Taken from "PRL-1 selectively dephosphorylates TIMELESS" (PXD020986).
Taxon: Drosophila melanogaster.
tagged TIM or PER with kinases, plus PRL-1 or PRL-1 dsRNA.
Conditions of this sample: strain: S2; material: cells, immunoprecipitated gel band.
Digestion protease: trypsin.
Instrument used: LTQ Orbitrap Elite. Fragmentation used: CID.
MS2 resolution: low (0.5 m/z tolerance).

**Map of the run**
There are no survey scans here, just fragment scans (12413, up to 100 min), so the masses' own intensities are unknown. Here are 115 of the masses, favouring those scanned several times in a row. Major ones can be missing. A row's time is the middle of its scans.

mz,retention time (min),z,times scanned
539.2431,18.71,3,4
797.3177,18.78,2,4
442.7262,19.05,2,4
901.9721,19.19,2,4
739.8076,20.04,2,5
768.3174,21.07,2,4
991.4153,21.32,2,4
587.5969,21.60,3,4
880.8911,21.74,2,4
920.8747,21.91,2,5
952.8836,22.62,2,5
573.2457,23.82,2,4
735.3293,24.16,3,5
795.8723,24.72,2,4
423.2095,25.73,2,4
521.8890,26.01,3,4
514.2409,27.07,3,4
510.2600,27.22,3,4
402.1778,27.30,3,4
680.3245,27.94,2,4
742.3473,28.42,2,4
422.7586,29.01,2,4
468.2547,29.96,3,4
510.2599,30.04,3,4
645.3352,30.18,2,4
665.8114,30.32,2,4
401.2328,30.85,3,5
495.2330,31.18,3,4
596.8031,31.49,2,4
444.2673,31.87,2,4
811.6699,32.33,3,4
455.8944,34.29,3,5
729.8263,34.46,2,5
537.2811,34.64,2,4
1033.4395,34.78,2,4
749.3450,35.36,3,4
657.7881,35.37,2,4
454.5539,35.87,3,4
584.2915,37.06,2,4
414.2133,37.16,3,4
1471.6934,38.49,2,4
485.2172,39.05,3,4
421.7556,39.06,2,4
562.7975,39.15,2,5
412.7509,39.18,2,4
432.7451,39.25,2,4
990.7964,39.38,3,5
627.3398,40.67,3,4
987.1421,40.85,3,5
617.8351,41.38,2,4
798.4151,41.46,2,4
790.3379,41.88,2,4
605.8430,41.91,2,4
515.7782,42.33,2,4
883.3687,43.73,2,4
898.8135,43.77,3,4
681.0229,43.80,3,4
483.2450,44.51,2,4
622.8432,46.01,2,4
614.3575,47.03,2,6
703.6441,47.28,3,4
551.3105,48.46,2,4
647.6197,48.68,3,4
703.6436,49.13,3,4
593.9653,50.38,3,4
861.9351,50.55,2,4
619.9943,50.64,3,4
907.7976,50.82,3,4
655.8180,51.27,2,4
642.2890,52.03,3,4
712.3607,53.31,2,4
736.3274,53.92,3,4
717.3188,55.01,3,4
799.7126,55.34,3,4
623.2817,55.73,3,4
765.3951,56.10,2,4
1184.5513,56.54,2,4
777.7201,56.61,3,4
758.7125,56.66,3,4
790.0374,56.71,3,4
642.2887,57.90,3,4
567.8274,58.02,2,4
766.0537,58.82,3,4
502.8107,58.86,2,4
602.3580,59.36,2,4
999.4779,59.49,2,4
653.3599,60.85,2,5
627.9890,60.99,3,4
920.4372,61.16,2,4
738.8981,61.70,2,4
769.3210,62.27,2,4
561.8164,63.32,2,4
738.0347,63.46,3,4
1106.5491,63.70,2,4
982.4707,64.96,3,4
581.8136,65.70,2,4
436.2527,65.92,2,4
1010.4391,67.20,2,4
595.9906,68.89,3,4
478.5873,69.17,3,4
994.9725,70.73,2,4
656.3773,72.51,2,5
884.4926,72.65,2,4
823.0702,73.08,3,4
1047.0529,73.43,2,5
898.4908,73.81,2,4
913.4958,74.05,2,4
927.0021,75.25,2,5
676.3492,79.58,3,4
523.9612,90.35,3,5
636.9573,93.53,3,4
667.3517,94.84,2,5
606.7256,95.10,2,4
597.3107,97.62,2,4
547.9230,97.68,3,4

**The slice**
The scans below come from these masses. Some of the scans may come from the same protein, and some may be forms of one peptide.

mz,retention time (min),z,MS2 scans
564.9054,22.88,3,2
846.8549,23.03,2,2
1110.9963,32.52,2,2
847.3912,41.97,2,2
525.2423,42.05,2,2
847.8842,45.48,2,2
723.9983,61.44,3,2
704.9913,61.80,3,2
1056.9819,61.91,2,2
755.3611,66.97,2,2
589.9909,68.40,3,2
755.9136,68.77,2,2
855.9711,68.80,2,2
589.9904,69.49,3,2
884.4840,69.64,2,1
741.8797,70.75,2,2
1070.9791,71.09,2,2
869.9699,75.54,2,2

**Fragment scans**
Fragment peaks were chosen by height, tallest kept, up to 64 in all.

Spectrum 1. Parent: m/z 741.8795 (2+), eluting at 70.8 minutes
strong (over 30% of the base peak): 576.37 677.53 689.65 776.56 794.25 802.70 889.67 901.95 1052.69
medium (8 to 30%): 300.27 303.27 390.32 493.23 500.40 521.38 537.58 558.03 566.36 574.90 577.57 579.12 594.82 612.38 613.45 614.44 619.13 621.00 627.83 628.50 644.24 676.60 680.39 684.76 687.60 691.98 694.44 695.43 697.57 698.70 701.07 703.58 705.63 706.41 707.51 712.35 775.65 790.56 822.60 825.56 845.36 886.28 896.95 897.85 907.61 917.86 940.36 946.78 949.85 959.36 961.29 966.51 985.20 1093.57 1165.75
Peak identities:
ion	m/z
b3-H2O	300.27
y3	303.27
y4	390.32
a5	566.36
y5	576.37
y6	689.65
b7-H2O	776.56
y7	802.70
y8	889.67
b8	907.61
y9	1052.69
y10	1165.75
Best hit: TSEIYSLIWSGAR
ID confidence: almost certain
Next best: none close
Protein: Uncharacterized protein, isoform C (Dmel\CG30122, E1JGL8)

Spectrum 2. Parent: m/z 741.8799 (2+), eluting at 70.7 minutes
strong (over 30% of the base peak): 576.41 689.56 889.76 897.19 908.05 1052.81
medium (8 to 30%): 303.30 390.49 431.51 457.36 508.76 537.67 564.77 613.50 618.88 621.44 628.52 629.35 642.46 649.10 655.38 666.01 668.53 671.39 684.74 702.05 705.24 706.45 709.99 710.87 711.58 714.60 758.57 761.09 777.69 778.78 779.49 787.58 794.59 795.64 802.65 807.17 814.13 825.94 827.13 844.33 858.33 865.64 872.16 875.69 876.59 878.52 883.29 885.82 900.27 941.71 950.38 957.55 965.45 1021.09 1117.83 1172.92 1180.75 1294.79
The same precursor as scan 1 and at about the same time. Shared peaks include scan 1's y3, y4, y5, y6, y7, y8 and y9.
Peak identities:
ion	m/z
y3	303.30
y4	390.49
b4	431.51
y5	576.41
y6	689.56
b7	794.59
y7	802.65
y8	889.76
y9	1052.81
b10	1180.75
y11	1294.79
Best hit: TSEIYSLIWSGAR
ID confidence: almost certain
Next best: none close
Protein: Uncharacterized protein, isoform C (Dmel\CG30122, E1JGL8)

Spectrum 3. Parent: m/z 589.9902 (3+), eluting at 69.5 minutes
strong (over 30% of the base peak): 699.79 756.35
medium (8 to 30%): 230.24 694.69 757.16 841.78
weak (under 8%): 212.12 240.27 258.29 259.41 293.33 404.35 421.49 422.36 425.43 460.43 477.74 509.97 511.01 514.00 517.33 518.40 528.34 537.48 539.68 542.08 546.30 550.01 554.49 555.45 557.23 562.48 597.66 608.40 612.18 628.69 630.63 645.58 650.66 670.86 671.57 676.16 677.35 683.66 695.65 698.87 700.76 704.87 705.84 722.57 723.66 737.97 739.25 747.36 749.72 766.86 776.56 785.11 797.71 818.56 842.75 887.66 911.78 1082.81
Peak identities:
ion	m/z
a2 or y2-H2O	230.24
b2	258.29
y4	460.43
y6	694.69
y6+i	695.65
y13(2+)	699.79
y14(2+)	756.35
y7	841.78
y7+i	842.75
y10	1082.81
Best hit: [+57.0215]-SILGEEGALFPHIVTK
ID confidence: more likely than not
Next best: none close
Protein: Uncharacterized protein, isoform C (Dmel\CG30122, E1JGL8), if the peptide is right

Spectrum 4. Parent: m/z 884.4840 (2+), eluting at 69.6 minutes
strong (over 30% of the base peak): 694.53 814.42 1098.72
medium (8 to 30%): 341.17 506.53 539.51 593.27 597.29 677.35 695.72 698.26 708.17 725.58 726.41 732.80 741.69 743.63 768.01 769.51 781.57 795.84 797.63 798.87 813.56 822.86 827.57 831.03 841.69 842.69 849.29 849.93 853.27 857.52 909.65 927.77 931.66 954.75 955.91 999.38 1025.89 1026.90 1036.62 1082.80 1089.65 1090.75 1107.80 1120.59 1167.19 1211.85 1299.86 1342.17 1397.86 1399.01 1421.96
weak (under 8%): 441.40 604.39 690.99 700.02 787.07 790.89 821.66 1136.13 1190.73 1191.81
Peak identities:
ion	m/z
b5-H2O	539.51
y6	694.53
y6+i	695.72
b7-H2O	725.58
b7	743.63
b8	814.42
y7	841.69
b9-H2O	909.65
b9	927.77
y8	954.75
y8+i	955.91
y9	1025.89
y9+i	1026.90
y10	1082.80
y11	1211.85
y13	1397.86
y13+i	1399.01
b13	1421.96
Best hit: [+57.0215]-SILGEEGALFPHIVTK
ID confidence: about even
Next best: SILGE[+57.0215]EGALFPHIVTK (less likely)
These differ only in where the modification sits.
Protein: Uncharacterized protein, isoform C (Dmel\CG30122, E1JGL8), if the peptide is right

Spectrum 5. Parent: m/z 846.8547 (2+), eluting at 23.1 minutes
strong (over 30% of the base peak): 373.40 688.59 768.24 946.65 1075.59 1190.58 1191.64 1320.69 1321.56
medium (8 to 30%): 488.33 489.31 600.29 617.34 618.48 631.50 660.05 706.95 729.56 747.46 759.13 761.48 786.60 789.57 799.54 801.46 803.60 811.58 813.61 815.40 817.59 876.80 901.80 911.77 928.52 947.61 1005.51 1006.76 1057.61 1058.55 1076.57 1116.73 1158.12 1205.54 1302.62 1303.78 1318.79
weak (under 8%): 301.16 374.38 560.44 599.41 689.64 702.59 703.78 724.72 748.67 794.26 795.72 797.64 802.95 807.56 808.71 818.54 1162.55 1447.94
Peak identities:
ion	m/z
y3	373.40
y3+i	374.38
y4	488.33
y5-H2O	599.41
b6-H2O or y5-NH3	600.29
y5	617.34
y11(2+)	660.05
y6	688.59
y6+i	689.64
y12(2+)	724.72
b7-H2O	729.56
b7	747.46
y13-H2O(2+)	759.13
y13(2+)	768.24
y7-H2O	799.54
y14(2+)	811.58
y7	817.59
y7+i	818.54
y8-H2O	928.52
y8	946.65
y8+i	947.61
b9	1005.51
y9-H2O	1057.61
y9	1075.59
y10	1190.58
y10+i	1191.64
b11	1205.54
b12-H2O	1302.62
b12-H2O+i	1303.78
y11	1318.79
b12	1320.69
b12+i	1321.56
y12	1447.94
Best hit: ASSEKDEEEAEDPEK
ID confidence: almost certain
Next best: none close
Protein: Uncharacterized protein, isoform C (Dmel\CG30122, E1JGL8)

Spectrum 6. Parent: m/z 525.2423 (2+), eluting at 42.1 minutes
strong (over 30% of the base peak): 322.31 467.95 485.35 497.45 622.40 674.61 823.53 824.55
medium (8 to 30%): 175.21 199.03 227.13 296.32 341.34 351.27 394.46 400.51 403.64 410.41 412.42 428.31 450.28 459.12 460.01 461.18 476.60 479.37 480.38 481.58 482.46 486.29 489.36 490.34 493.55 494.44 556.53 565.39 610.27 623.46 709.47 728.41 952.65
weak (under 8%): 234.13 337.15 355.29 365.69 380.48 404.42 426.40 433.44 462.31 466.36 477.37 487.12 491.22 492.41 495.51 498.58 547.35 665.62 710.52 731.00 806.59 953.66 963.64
Peak identities:
ion	m/z
y1	175.21
b2	227.13
y2	322.31
b3	341.34
y5(2+)	355.29
y6(2+)	412.42
b4	428.31
y7-H2O(2+)	467.95
y3	485.35
y3+i	486.29
b5-H2O	547.35
b5	565.39
y4	622.40
y4+i	623.46
y5	709.47
b6	728.41
y6	823.53
y6+i	824.55
y7	952.65
y7+i	953.66
Best hit: PENSHYFR
ID confidence: almost certain
Next best: none close
Protein: Uncharacterized protein, isoform C (Dmel\CG30122, E1JGL8)

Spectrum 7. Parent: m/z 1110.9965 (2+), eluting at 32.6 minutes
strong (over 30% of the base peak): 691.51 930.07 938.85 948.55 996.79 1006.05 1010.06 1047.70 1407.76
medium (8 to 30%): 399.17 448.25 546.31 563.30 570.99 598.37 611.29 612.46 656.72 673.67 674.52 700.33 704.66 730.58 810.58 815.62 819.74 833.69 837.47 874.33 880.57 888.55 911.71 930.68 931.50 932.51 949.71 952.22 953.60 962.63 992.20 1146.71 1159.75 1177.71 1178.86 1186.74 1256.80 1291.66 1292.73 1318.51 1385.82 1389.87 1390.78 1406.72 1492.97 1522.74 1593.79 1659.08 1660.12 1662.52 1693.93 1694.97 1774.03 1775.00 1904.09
Peak identities:
ion	m/z
y4	448.25
y5-NH3	546.31
y5	563.30
b6-H2O	611.29
y6	691.51
b7	700.33
b8	815.62
y7	819.74
b9 or y8-H2O	930.68
y8	948.55
y8+i	949.71
b17(2+)	952.22
y9	1047.70
y10-NH3	1159.75
y11	1291.66
y12	1406.72
b15	1659.08
y15	1693.93
y15+i	1694.97
b16	1774.03
Best hit: VLDEATADDDEVEKKDEDGK
ID confidence: almost certain
Next best: none close
Protein: Uncharacterized protein, isoform C (Dmel\CG30122, E1JGL8)

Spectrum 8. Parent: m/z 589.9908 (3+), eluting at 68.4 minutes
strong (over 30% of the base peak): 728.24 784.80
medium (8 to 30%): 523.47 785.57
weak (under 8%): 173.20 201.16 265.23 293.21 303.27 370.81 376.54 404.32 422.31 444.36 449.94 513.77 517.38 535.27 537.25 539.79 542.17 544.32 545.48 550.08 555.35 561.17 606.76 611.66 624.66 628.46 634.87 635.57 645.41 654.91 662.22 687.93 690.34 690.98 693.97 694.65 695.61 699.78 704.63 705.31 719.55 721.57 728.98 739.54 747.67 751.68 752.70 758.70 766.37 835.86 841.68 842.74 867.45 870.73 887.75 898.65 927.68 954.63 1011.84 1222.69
Peak identities:
ion	m/z
a2	173.20
b2	201.16
y7(2+)	449.94
y14(3+)	523.47
y9(2+)	542.17
y11(2+)	634.87
b12(2+)	654.91
y13(2+)	728.24
y14(2+)	784.80
Best hit: SILGEEGALFPH[+57.0215]IVTK
ID confidence: about even
Next best: SILGEEGALFPHIVTK[+57.0215] (less likely)
These differ only in where the modification sits.
Protein: Uncharacterized protein, isoform C (Dmel\CG30122, E1JGL8), if the peptide is right

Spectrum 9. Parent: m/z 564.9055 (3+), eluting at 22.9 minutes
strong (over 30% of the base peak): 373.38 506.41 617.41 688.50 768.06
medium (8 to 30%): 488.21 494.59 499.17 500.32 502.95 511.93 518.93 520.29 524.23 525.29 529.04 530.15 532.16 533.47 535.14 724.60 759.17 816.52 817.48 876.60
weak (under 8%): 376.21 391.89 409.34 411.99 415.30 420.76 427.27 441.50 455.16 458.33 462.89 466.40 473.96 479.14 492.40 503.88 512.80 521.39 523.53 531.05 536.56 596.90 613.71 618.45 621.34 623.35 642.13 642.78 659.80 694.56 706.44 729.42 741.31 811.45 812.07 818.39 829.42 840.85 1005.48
The same neutral mass as scan 5, in a different charge state and at about the same time. Recurring here: that scan's b9, y3, y4, y5, y6, y12(2+), y13(2+) and y14(2+).
Peak identities:
ion	m/z
y3	373.38
y7(2+)	409.34
y8(2+)	473.96
y4	488.21
b9-H2O(2+)	494.59
y5	617.41
y6	688.50
y12(2+)	724.60
y13-H2O(2+)	759.17
y13(2+)	768.06
y14(2+)	811.45
b8	876.60
b9	1005.48
Best hit: ASSEKDEEEAEDPEK
ID confidence: almost certain
Next best: none close
Protein: Uncharacterized protein, isoform C (Dmel\CG30122, E1JGL8)

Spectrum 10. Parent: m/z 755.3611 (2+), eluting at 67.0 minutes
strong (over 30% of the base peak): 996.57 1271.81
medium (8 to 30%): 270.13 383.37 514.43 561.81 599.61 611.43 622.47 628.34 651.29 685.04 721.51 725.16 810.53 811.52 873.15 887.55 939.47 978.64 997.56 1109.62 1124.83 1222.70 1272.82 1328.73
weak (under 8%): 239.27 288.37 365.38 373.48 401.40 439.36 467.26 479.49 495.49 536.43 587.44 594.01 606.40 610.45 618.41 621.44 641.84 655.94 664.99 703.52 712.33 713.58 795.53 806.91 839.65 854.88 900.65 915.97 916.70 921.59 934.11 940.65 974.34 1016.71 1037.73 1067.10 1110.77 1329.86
Peak identities:
ion	m/z
y2	239.27
b3-H2O	270.13
b3	288.37
a4	373.48
b4-H2O	383.37
b4	401.40
b5	514.43
y5	610.45
y6-H2O	721.51
y7	810.53
b9	900.65
y8-H2O	921.59
y8	939.47
y8+i	940.65
y9	996.57
y9+i	997.56
b10	1037.73
y10	1109.62
y10+i	1110.77
b11	1124.83
y11	1222.70
b12	1271.81
b12+i	1272.82
b13	1328.73
b13+i	1329.86
Best hit: SSLLLGEAEHSFGY
ID confidence: almost certain
Next best: none close
Protein: Uncharacterized protein, isoform C (Dmel\CG30122, E1JGL8)

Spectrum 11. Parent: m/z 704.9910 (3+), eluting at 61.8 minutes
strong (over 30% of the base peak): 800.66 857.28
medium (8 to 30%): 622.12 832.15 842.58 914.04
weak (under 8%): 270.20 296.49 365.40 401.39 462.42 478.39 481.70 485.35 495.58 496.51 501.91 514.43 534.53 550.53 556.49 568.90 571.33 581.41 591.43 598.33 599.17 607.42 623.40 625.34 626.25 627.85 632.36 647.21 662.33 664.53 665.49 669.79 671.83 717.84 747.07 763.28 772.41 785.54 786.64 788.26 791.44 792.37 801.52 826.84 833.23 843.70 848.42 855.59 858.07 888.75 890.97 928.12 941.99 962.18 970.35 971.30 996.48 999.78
Relative to scan 10, the neutral mass is about 603.24 Da heavier. Shared peaks include that scan's b4 and b5. Shifted by that mass: scan 10's y2 to 842.58 (y7 here).
Peak identities:
ion	m/z
b4	401.39
y4	462.42
b5	514.43
y10(2+)	607.42
y5	622.12
y6	785.54
y6+i	786.64
y14(2+)	800.66
y7	842.58
y7+i	843.70
y15(2+)	857.28
Best hit: SSLLLGEAEHSFGYC[+57.0215]ETGR
ID confidence: almost certain
Next best: none close
Protein: Uncharacterized protein, isoform C (Dmel\CG30122, E1JGL8)

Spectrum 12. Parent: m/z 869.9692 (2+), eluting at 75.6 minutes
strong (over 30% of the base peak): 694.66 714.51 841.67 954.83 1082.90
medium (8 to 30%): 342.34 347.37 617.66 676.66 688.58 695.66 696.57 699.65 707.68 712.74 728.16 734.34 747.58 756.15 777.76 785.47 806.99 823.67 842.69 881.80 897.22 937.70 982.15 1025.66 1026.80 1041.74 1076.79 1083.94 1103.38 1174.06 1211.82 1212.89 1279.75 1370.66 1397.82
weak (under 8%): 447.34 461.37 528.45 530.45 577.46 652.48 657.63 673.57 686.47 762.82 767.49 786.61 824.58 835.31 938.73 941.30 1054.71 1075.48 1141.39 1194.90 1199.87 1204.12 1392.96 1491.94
Peak identities:
ion	m/z
b3	342.34
y3	347.37
b5	528.45
b6	657.63
a7	686.47
y6	694.66
y6+i	695.66
y13(2+)	699.65
b7	714.51
y14(2+)	756.15
b8-H2O	767.49
b8	785.47
b8+i	786.61
y7-H2O	823.67
y7	841.67
y7+i	842.69
y8-NH3	937.70
y8-NH3+i	938.73
y8	954.83
y9	1025.66
y10	1082.90
y10+i	1083.94
y11-NH3	1194.90
y11	1211.82
y11+i	1212.89
b12	1279.75
b13	1392.96
y13	1397.82
b14	1491.94
Best hit: [+27.9949]-SILGEEGALFPHIVTK
ID confidence: more likely than not
Next best: S[+27.9949]ILGEEGALFPHIVTK (less likely)
These differ only in where the modification sits.
Protein: Uncharacterized protein, isoform C (Dmel\CG30122, E1JGL8)

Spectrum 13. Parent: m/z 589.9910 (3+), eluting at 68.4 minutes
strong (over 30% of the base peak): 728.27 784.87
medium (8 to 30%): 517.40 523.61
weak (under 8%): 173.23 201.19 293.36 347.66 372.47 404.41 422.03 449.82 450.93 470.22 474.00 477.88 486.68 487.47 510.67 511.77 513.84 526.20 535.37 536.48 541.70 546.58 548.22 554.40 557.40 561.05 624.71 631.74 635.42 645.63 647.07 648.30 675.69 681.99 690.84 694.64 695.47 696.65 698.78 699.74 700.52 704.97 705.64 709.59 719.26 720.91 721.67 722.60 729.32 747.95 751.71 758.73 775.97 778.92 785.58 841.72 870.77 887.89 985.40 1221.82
Peak identities:
ion	m/z
a2	173.23
b2	201.19
y8(2+)	477.88
y14-H2O(3+)	517.40
y14(3+)	523.61
b5	557.40
y6	694.64
y12(2+)	699.74
y13(2+)	728.27
y14(2+)	784.87
y7	841.72
Best hit: SILGE[+57.0215]EGALFPHIVTK
ID confidence: about even
Next best: SILGEE[+57.0215]GALFPHIVTK (less likely)
These differ only in where the modification sits.
Protein: Uncharacterized protein, isoform C (Dmel\CG30122, E1JGL8), if the peptide is right

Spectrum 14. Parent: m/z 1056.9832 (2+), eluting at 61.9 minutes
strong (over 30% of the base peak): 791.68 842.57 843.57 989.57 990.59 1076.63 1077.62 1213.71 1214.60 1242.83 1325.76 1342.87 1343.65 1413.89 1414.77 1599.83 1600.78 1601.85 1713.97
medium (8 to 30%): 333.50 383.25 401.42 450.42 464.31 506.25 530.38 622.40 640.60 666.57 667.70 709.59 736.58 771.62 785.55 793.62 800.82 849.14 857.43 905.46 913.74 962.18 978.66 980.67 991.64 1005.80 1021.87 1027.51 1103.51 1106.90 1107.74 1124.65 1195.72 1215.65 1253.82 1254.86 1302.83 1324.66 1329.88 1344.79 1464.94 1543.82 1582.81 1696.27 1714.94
Same neutral mass as scan 11, in a different charge state and at about the same time. Recurring here: that scan's b4, y5, y6 and y7.
Peak identities:
ion	m/z
y3	333.50
b4	401.42
y5	622.40
b8	771.62
y6	785.55
y7	842.57
y16(2+)	913.74
y8	989.57
y9	1076.63
b11	1124.65
y10-H2O	1195.72
y10	1213.71
y10+i	1214.60
b12-H2O	1253.82
y11-H2O	1324.66
y11	1342.87
y12	1413.89
y14-NH3	1582.81
y14	1599.83
y14+i	1600.78
Best hit: SSLLLGEAEHSFGYC[+57.0215]ETGR
ID confidence: almost certain
Next best: none close
Protein: Uncharacterized protein, isoform C (Dmel\CG30122, E1JGL8)

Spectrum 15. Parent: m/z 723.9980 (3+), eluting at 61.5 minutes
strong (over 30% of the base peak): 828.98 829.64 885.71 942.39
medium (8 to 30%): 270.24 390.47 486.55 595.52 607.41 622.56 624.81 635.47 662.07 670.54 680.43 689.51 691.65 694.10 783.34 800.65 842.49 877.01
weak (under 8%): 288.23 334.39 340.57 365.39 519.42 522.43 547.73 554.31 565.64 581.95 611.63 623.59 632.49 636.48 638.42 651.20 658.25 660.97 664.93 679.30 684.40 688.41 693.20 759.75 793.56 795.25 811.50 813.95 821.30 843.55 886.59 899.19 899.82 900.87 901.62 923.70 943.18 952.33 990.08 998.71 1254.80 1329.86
Compared with scan 14, this peptide measures about 57.02 Da heavier. Shifted by that mass, divided by the ion's charge: scan 14's y5 to 679.30, y6 to 842.49, y16(2+) to 942.39.
Peak identities:
ion	m/z
b3-H2O	270.24
b3	288.23
a5	486.55
y16-H2O(3+)	622.56
b13(2+)	664.93
y5	679.30
y11-H2O(2+)	691.65
y13(2+)	800.65
y14(2+)	828.98
y6	842.49
y6+i	843.55
y15(2+)	885.71
y16(2+)	942.39
Best hit: SSLLLGEAEHSFGYC[+57.0215]E[+57.0215]TGR
ID confidence: about even
Next best: none close
Protein: Uncharacterized protein, isoform C (Dmel\CG30122, E1JGL8), if the peptide is right

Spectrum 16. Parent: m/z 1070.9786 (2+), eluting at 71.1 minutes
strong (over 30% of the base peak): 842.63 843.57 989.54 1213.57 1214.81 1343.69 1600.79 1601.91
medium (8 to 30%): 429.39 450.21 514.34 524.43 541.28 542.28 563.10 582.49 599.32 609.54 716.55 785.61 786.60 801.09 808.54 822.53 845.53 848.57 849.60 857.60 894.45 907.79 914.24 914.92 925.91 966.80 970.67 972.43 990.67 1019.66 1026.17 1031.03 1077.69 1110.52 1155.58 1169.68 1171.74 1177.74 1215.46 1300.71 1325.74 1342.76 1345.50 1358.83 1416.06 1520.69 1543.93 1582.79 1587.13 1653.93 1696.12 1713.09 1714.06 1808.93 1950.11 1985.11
Peak identities:
ion	m/z
b4	429.39
a5	514.34
b5-H2O	524.43
b6	599.32
y6	785.61
y7	842.63
y8	989.54
y8+i	990.67
y10	1213.57
y11-NH3	1325.74
y11	1342.76
y14-NH3	1582.79
y15	1713.09
y15+i	1714.06
b16	1808.93
Best hit: [+27.9949]-SSLLLGEAEHSFGYC[+57.0215]ETGR
ID confidence: about even
Next best: S[+27.9949]SLLLGEAEHSFGYC[+57.0215]ETGR (less likely); SS[+27.9949]LLLGEAEHSFGYC[+57.0215]ETGR (less likely)
These differ only in where the modification sits.
Protein: Uncharacterized protein, isoform C (Dmel\CG30122, E1JGL8)

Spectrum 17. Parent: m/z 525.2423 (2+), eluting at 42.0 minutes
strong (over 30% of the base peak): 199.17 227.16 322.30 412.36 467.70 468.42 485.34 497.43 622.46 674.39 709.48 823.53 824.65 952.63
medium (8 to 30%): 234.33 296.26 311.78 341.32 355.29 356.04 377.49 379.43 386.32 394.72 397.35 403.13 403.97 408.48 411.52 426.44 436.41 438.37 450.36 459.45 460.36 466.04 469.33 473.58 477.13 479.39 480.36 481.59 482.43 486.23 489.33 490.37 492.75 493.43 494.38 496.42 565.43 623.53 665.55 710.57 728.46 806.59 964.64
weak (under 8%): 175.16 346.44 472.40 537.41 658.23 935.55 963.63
The same precursor as scan 6 and at about the same time. The peaks in common include scan 6's y2, y3, y4, y5, y5(2+), y6, y6(2+) and y7.
Peak identities:
ion	m/z
y1	175.16
a2	199.17
b2	227.16
y4(2+)	311.78
y2	322.30
b3	341.32
y5-H2O(2+)	346.44
y5(2+)	355.29
y6(2+)	412.36
y3	485.34
y3+i	486.23
a5	537.41
b5	565.43
y4	622.46
y4+i	623.53
y5	709.48
y5+i	710.57
b6	728.46
y6	823.53
y6+i	824.65
y7-NH3	935.55
y7	952.63
Best hit: PENSHYFR
ID confidence: almost certain
Next best: none close
Protein: Uncharacterized protein, isoform C (Dmel\CG30122, E1JGL8)

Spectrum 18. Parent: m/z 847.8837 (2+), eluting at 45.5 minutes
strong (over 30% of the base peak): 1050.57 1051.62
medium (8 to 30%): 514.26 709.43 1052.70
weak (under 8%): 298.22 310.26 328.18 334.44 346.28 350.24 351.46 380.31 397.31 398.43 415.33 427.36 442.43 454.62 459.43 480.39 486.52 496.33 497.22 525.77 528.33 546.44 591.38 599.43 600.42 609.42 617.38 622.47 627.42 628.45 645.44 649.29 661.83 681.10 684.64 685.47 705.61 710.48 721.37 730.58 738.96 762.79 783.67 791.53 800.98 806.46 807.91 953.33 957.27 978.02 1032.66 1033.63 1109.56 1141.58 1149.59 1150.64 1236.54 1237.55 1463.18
Peak identities:
ion	m/z
b4	459.43
y8(2+)	525.77
b5-H2O	528.33
b5	546.44
a6	617.38
y4	622.47
b6-H2O	627.42
b6-H2O+i	628.45
b6	645.44
y5	709.43
y5+i	710.48
y8-H2O	1032.66
y8	1050.57
y8+i	1051.62
y9	1149.59
y9+i	1150.64
y10	1236.54
y10+i	1237.55
Best hit: LSEESVPEN[+0.9840]SHYFR
ID confidence: highly likely
Next best: none close
Protein: Uncharacterized protein, isoform C (Dmel\CG30122, E1JGL8)

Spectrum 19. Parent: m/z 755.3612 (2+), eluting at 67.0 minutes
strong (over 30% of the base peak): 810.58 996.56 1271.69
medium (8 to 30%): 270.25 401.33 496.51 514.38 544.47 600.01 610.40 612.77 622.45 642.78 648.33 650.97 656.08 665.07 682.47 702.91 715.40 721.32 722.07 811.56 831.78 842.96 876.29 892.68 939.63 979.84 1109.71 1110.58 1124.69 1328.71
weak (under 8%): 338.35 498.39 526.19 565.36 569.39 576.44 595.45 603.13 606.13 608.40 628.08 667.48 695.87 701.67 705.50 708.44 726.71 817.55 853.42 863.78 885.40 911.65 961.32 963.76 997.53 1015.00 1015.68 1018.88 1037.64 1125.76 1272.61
Same precursor as scan 10 and at about the same time. The peaks in common include that scan's b11, b12, b13, y5, y7, y8, y9 and y10.
Peak identities:
ion	m/z
b3-H2O	270.25
b4	401.33
b5-H2O	496.51
b5	514.38
y5	610.40
b13(2+)	665.07
b7-H2O	682.47
y6-H2O	721.32
y7	810.58
y7+i	811.56
y8	939.63
y9	996.56
y9+i	997.53
b10	1037.64
y10	1109.71
y10+i	1110.58
b11	1124.69
b11+i	1125.76
b12	1271.69
b12+i	1272.61
b13	1328.71
Best hit: SSLLLGEAEHSFGY
ID confidence: almost certain
Next best: none close
Protein: Uncharacterized protein, isoform C (Dmel\CG30122, E1JGL8)

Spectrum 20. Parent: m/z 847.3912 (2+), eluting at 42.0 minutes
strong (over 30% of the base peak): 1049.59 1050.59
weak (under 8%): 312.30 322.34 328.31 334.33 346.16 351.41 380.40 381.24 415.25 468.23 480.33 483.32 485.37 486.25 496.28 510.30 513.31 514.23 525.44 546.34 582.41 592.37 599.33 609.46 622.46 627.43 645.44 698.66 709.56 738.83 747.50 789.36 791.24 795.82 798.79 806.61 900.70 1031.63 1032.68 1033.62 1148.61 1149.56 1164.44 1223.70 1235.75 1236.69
Relative to scan 18, the neutral mass is about 0.98 Da lighter. Recurring here: that scan's b6, y4, y5 and y8(2+).
Peak identities:
ion	m/z
y2	322.34
y3	485.37
y8(2+)	525.44
y10-H2O(2+)	609.46
y4	622.46
b6-H2O	627.43
b6	645.44
y5	709.56
y12(2+)	747.50
y8-NH3	1032.68
y8-NH3+i	1033.62
y8	1049.59
y8+i	1050.59
y9	1148.61
y9+i	1149.56
y10	1235.75
y10+i	1236.69
Best hit: LSEESVPENSHYFR
ID confidence: almost certain
Next best: none close
Protein: Uncharacterized protein, isoform C (Dmel\CG30122, E1JGL8)

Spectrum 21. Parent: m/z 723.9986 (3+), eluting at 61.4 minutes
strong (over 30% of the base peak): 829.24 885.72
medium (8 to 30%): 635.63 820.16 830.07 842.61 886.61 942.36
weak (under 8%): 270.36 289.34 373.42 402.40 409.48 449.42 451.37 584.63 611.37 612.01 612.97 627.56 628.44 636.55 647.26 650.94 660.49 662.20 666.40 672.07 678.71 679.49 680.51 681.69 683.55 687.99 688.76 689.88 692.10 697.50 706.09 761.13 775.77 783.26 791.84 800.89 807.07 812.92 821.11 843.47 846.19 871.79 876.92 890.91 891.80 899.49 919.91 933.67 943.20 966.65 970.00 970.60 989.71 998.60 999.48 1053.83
Peak identities: -
Best hit: unidentified

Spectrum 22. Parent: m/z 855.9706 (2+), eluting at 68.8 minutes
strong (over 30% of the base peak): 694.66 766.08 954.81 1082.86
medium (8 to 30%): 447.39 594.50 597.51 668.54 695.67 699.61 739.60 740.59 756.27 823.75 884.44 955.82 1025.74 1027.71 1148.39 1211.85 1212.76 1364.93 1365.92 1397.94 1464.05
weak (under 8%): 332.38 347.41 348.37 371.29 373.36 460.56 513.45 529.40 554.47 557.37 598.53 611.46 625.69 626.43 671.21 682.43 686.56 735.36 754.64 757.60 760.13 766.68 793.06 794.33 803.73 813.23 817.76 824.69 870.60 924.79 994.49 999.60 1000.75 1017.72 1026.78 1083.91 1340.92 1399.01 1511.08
Peak identities:
ion	m/z
y3	347.41
b4	371.29
y4	460.56
y9(2+)	513.45
y5	597.51
y5+i	598.53
b6-H2O	611.46
b7-H2O	668.54
y12(2+)	671.21
b7	686.56
y6	694.66
y6+i	695.67
y13(2+)	699.61
b8-H2O	739.60
b8-H2O+i	740.59
y14(2+)	756.27
b8	757.60
y7-H2O	823.75
b9	870.60
y8	954.81
y8+i	955.82
b10	1017.72
y9	1025.74
y9+i	1026.78
y10	1082.86
y10+i	1083.91
y11	1211.85
y11+i	1212.76
y12	1340.92
b13	1364.93
y13	1397.94
y13+i	1399.01
b14	1464.05
y14	1511.08
Best hit: SILGEEGALFPHIVTK
ID confidence: almost certain
Next best: none close
Protein: Uncharacterized protein, isoform C (Dmel\CG30122, E1JGL8)

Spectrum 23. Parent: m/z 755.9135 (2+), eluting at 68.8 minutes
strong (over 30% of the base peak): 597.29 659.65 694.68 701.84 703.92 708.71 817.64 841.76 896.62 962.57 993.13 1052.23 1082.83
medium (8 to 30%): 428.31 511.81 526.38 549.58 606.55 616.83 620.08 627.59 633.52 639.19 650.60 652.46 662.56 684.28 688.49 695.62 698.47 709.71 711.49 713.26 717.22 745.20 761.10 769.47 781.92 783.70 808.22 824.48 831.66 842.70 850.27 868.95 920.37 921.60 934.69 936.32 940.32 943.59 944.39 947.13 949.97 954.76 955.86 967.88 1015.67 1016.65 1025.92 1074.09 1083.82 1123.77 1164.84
Relative to scan 22, this peptide measures about 200.11 Da lighter. The peaks in common include scan 22's y5, y6, y8, y9 and y10. Shifted by that mass: that scan's b10 to 817.64 (b8 here), b13 to 1164.84 (b11 here).
Peak identities:
ion	m/z
y5	597.29
y11(2+)	606.55
b7-H2O	652.46
y6	694.68
y6+i	695.62
b8	817.64
y7	841.76
y7+i	842.70
b9-H2O	896.62
y8	954.76
y9	1025.92
y10	1082.83
y10+i	1083.82
b11	1164.84
Best hit: LGEEGALFPHIVTK
ID confidence: almost certain
Next best: none close
Protein: Uncharacterized protein, isoform C (Dmel\CG30122, E1JGL8)

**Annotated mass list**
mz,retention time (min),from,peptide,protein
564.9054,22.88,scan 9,ASSEKDEEEAEDPEK,"Uncharacterized protein, isoform C (E1JGL8)"
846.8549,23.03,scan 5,ASSEKDEEEAEDPEK,"Uncharacterized protein, isoform C (E1JGL8)"
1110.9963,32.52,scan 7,VLDEATADDDEVEKKDEDGK,"Uncharacterized protein, isoform C (E1JGL8)"
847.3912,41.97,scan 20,LSEESVPENSHYFR,"Uncharacterized protein, isoform C (E1JGL8)"
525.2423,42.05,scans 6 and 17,PENSHYFR,"Uncharacterized protein, isoform C (E1JGL8)"
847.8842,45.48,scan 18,LSEESVPEN[+0.9840]SHYFR,"Uncharacterized protein, isoform C (E1JGL8)"
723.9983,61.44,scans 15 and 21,SSLLLGEAEHSFGYC[+57.0215]E[+57.0215]TGR (uncertain),"Uncharacterized protein, isoform C (E1JGL8), if the peptide is right"
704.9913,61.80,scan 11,SSLLLGEAEHSFGYC[+57.0215]ETGR,"Uncharacterized protein, isoform C (E1JGL8)"
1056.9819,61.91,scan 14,SSLLLGEAEHSFGYC[+57.0215]ETGR,"Uncharacterized protein, isoform C (E1JGL8)"
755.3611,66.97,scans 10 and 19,SSLLLGEAEHSFGY,"Uncharacterized protein, isoform C (E1JGL8)"
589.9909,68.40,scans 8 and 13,SILGE[+57.0215]EGALFPHIVTK (uncertain),"Uncharacterized protein, isoform C (E1JGL8), if the peptide is right"
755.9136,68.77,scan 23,LGEEGALFPHIVTK,"Uncharacterized protein, isoform C (E1JGL8)"
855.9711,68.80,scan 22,SILGEEGALFPHIVTK,"Uncharacterized protein, isoform C (E1JGL8)"
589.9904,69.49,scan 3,[+57.0215]-SILGEEGALFPHIVTK (uncertain),"Uncharacterized protein, isoform C (E1JGL8), if the peptide is right"
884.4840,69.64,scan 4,[+57.0215]-SILGEEGALFPHIVTK (uncertain),"Uncharacterized protein, isoform C (E1JGL8), if the peptide is right"
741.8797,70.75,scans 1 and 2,TSEIYSLIWSGAR,"Uncharacterized protein, isoform C (E1JGL8)"
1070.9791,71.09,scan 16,[+27.9949]-SSLLLGEAEHSFGYC[+57.0215]ETGR (site uncertain),"Uncharacterized protein, isoform C (E1JGL8)"
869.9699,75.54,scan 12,[+27.9949]-SILGEEGALFPHIVTK (site uncertain),"Uncharacterized protein, isoform C (E1JGL8)"

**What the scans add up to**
- Scans 1, 2, 5, 6, 7, 9, 10, 11, 12, 14, 16, 17, 18, 19, 20, 22 and 23: 9 peptides of Uncharacterized protein, isoform C (Dmel\CG30122, E1JGL8). These scans cover residues 325-337, 353-366, 383-401, 452-467 and 517-551 of its 1272 residues. Scans 3, 4, 8, 13 and 15 may belong here too.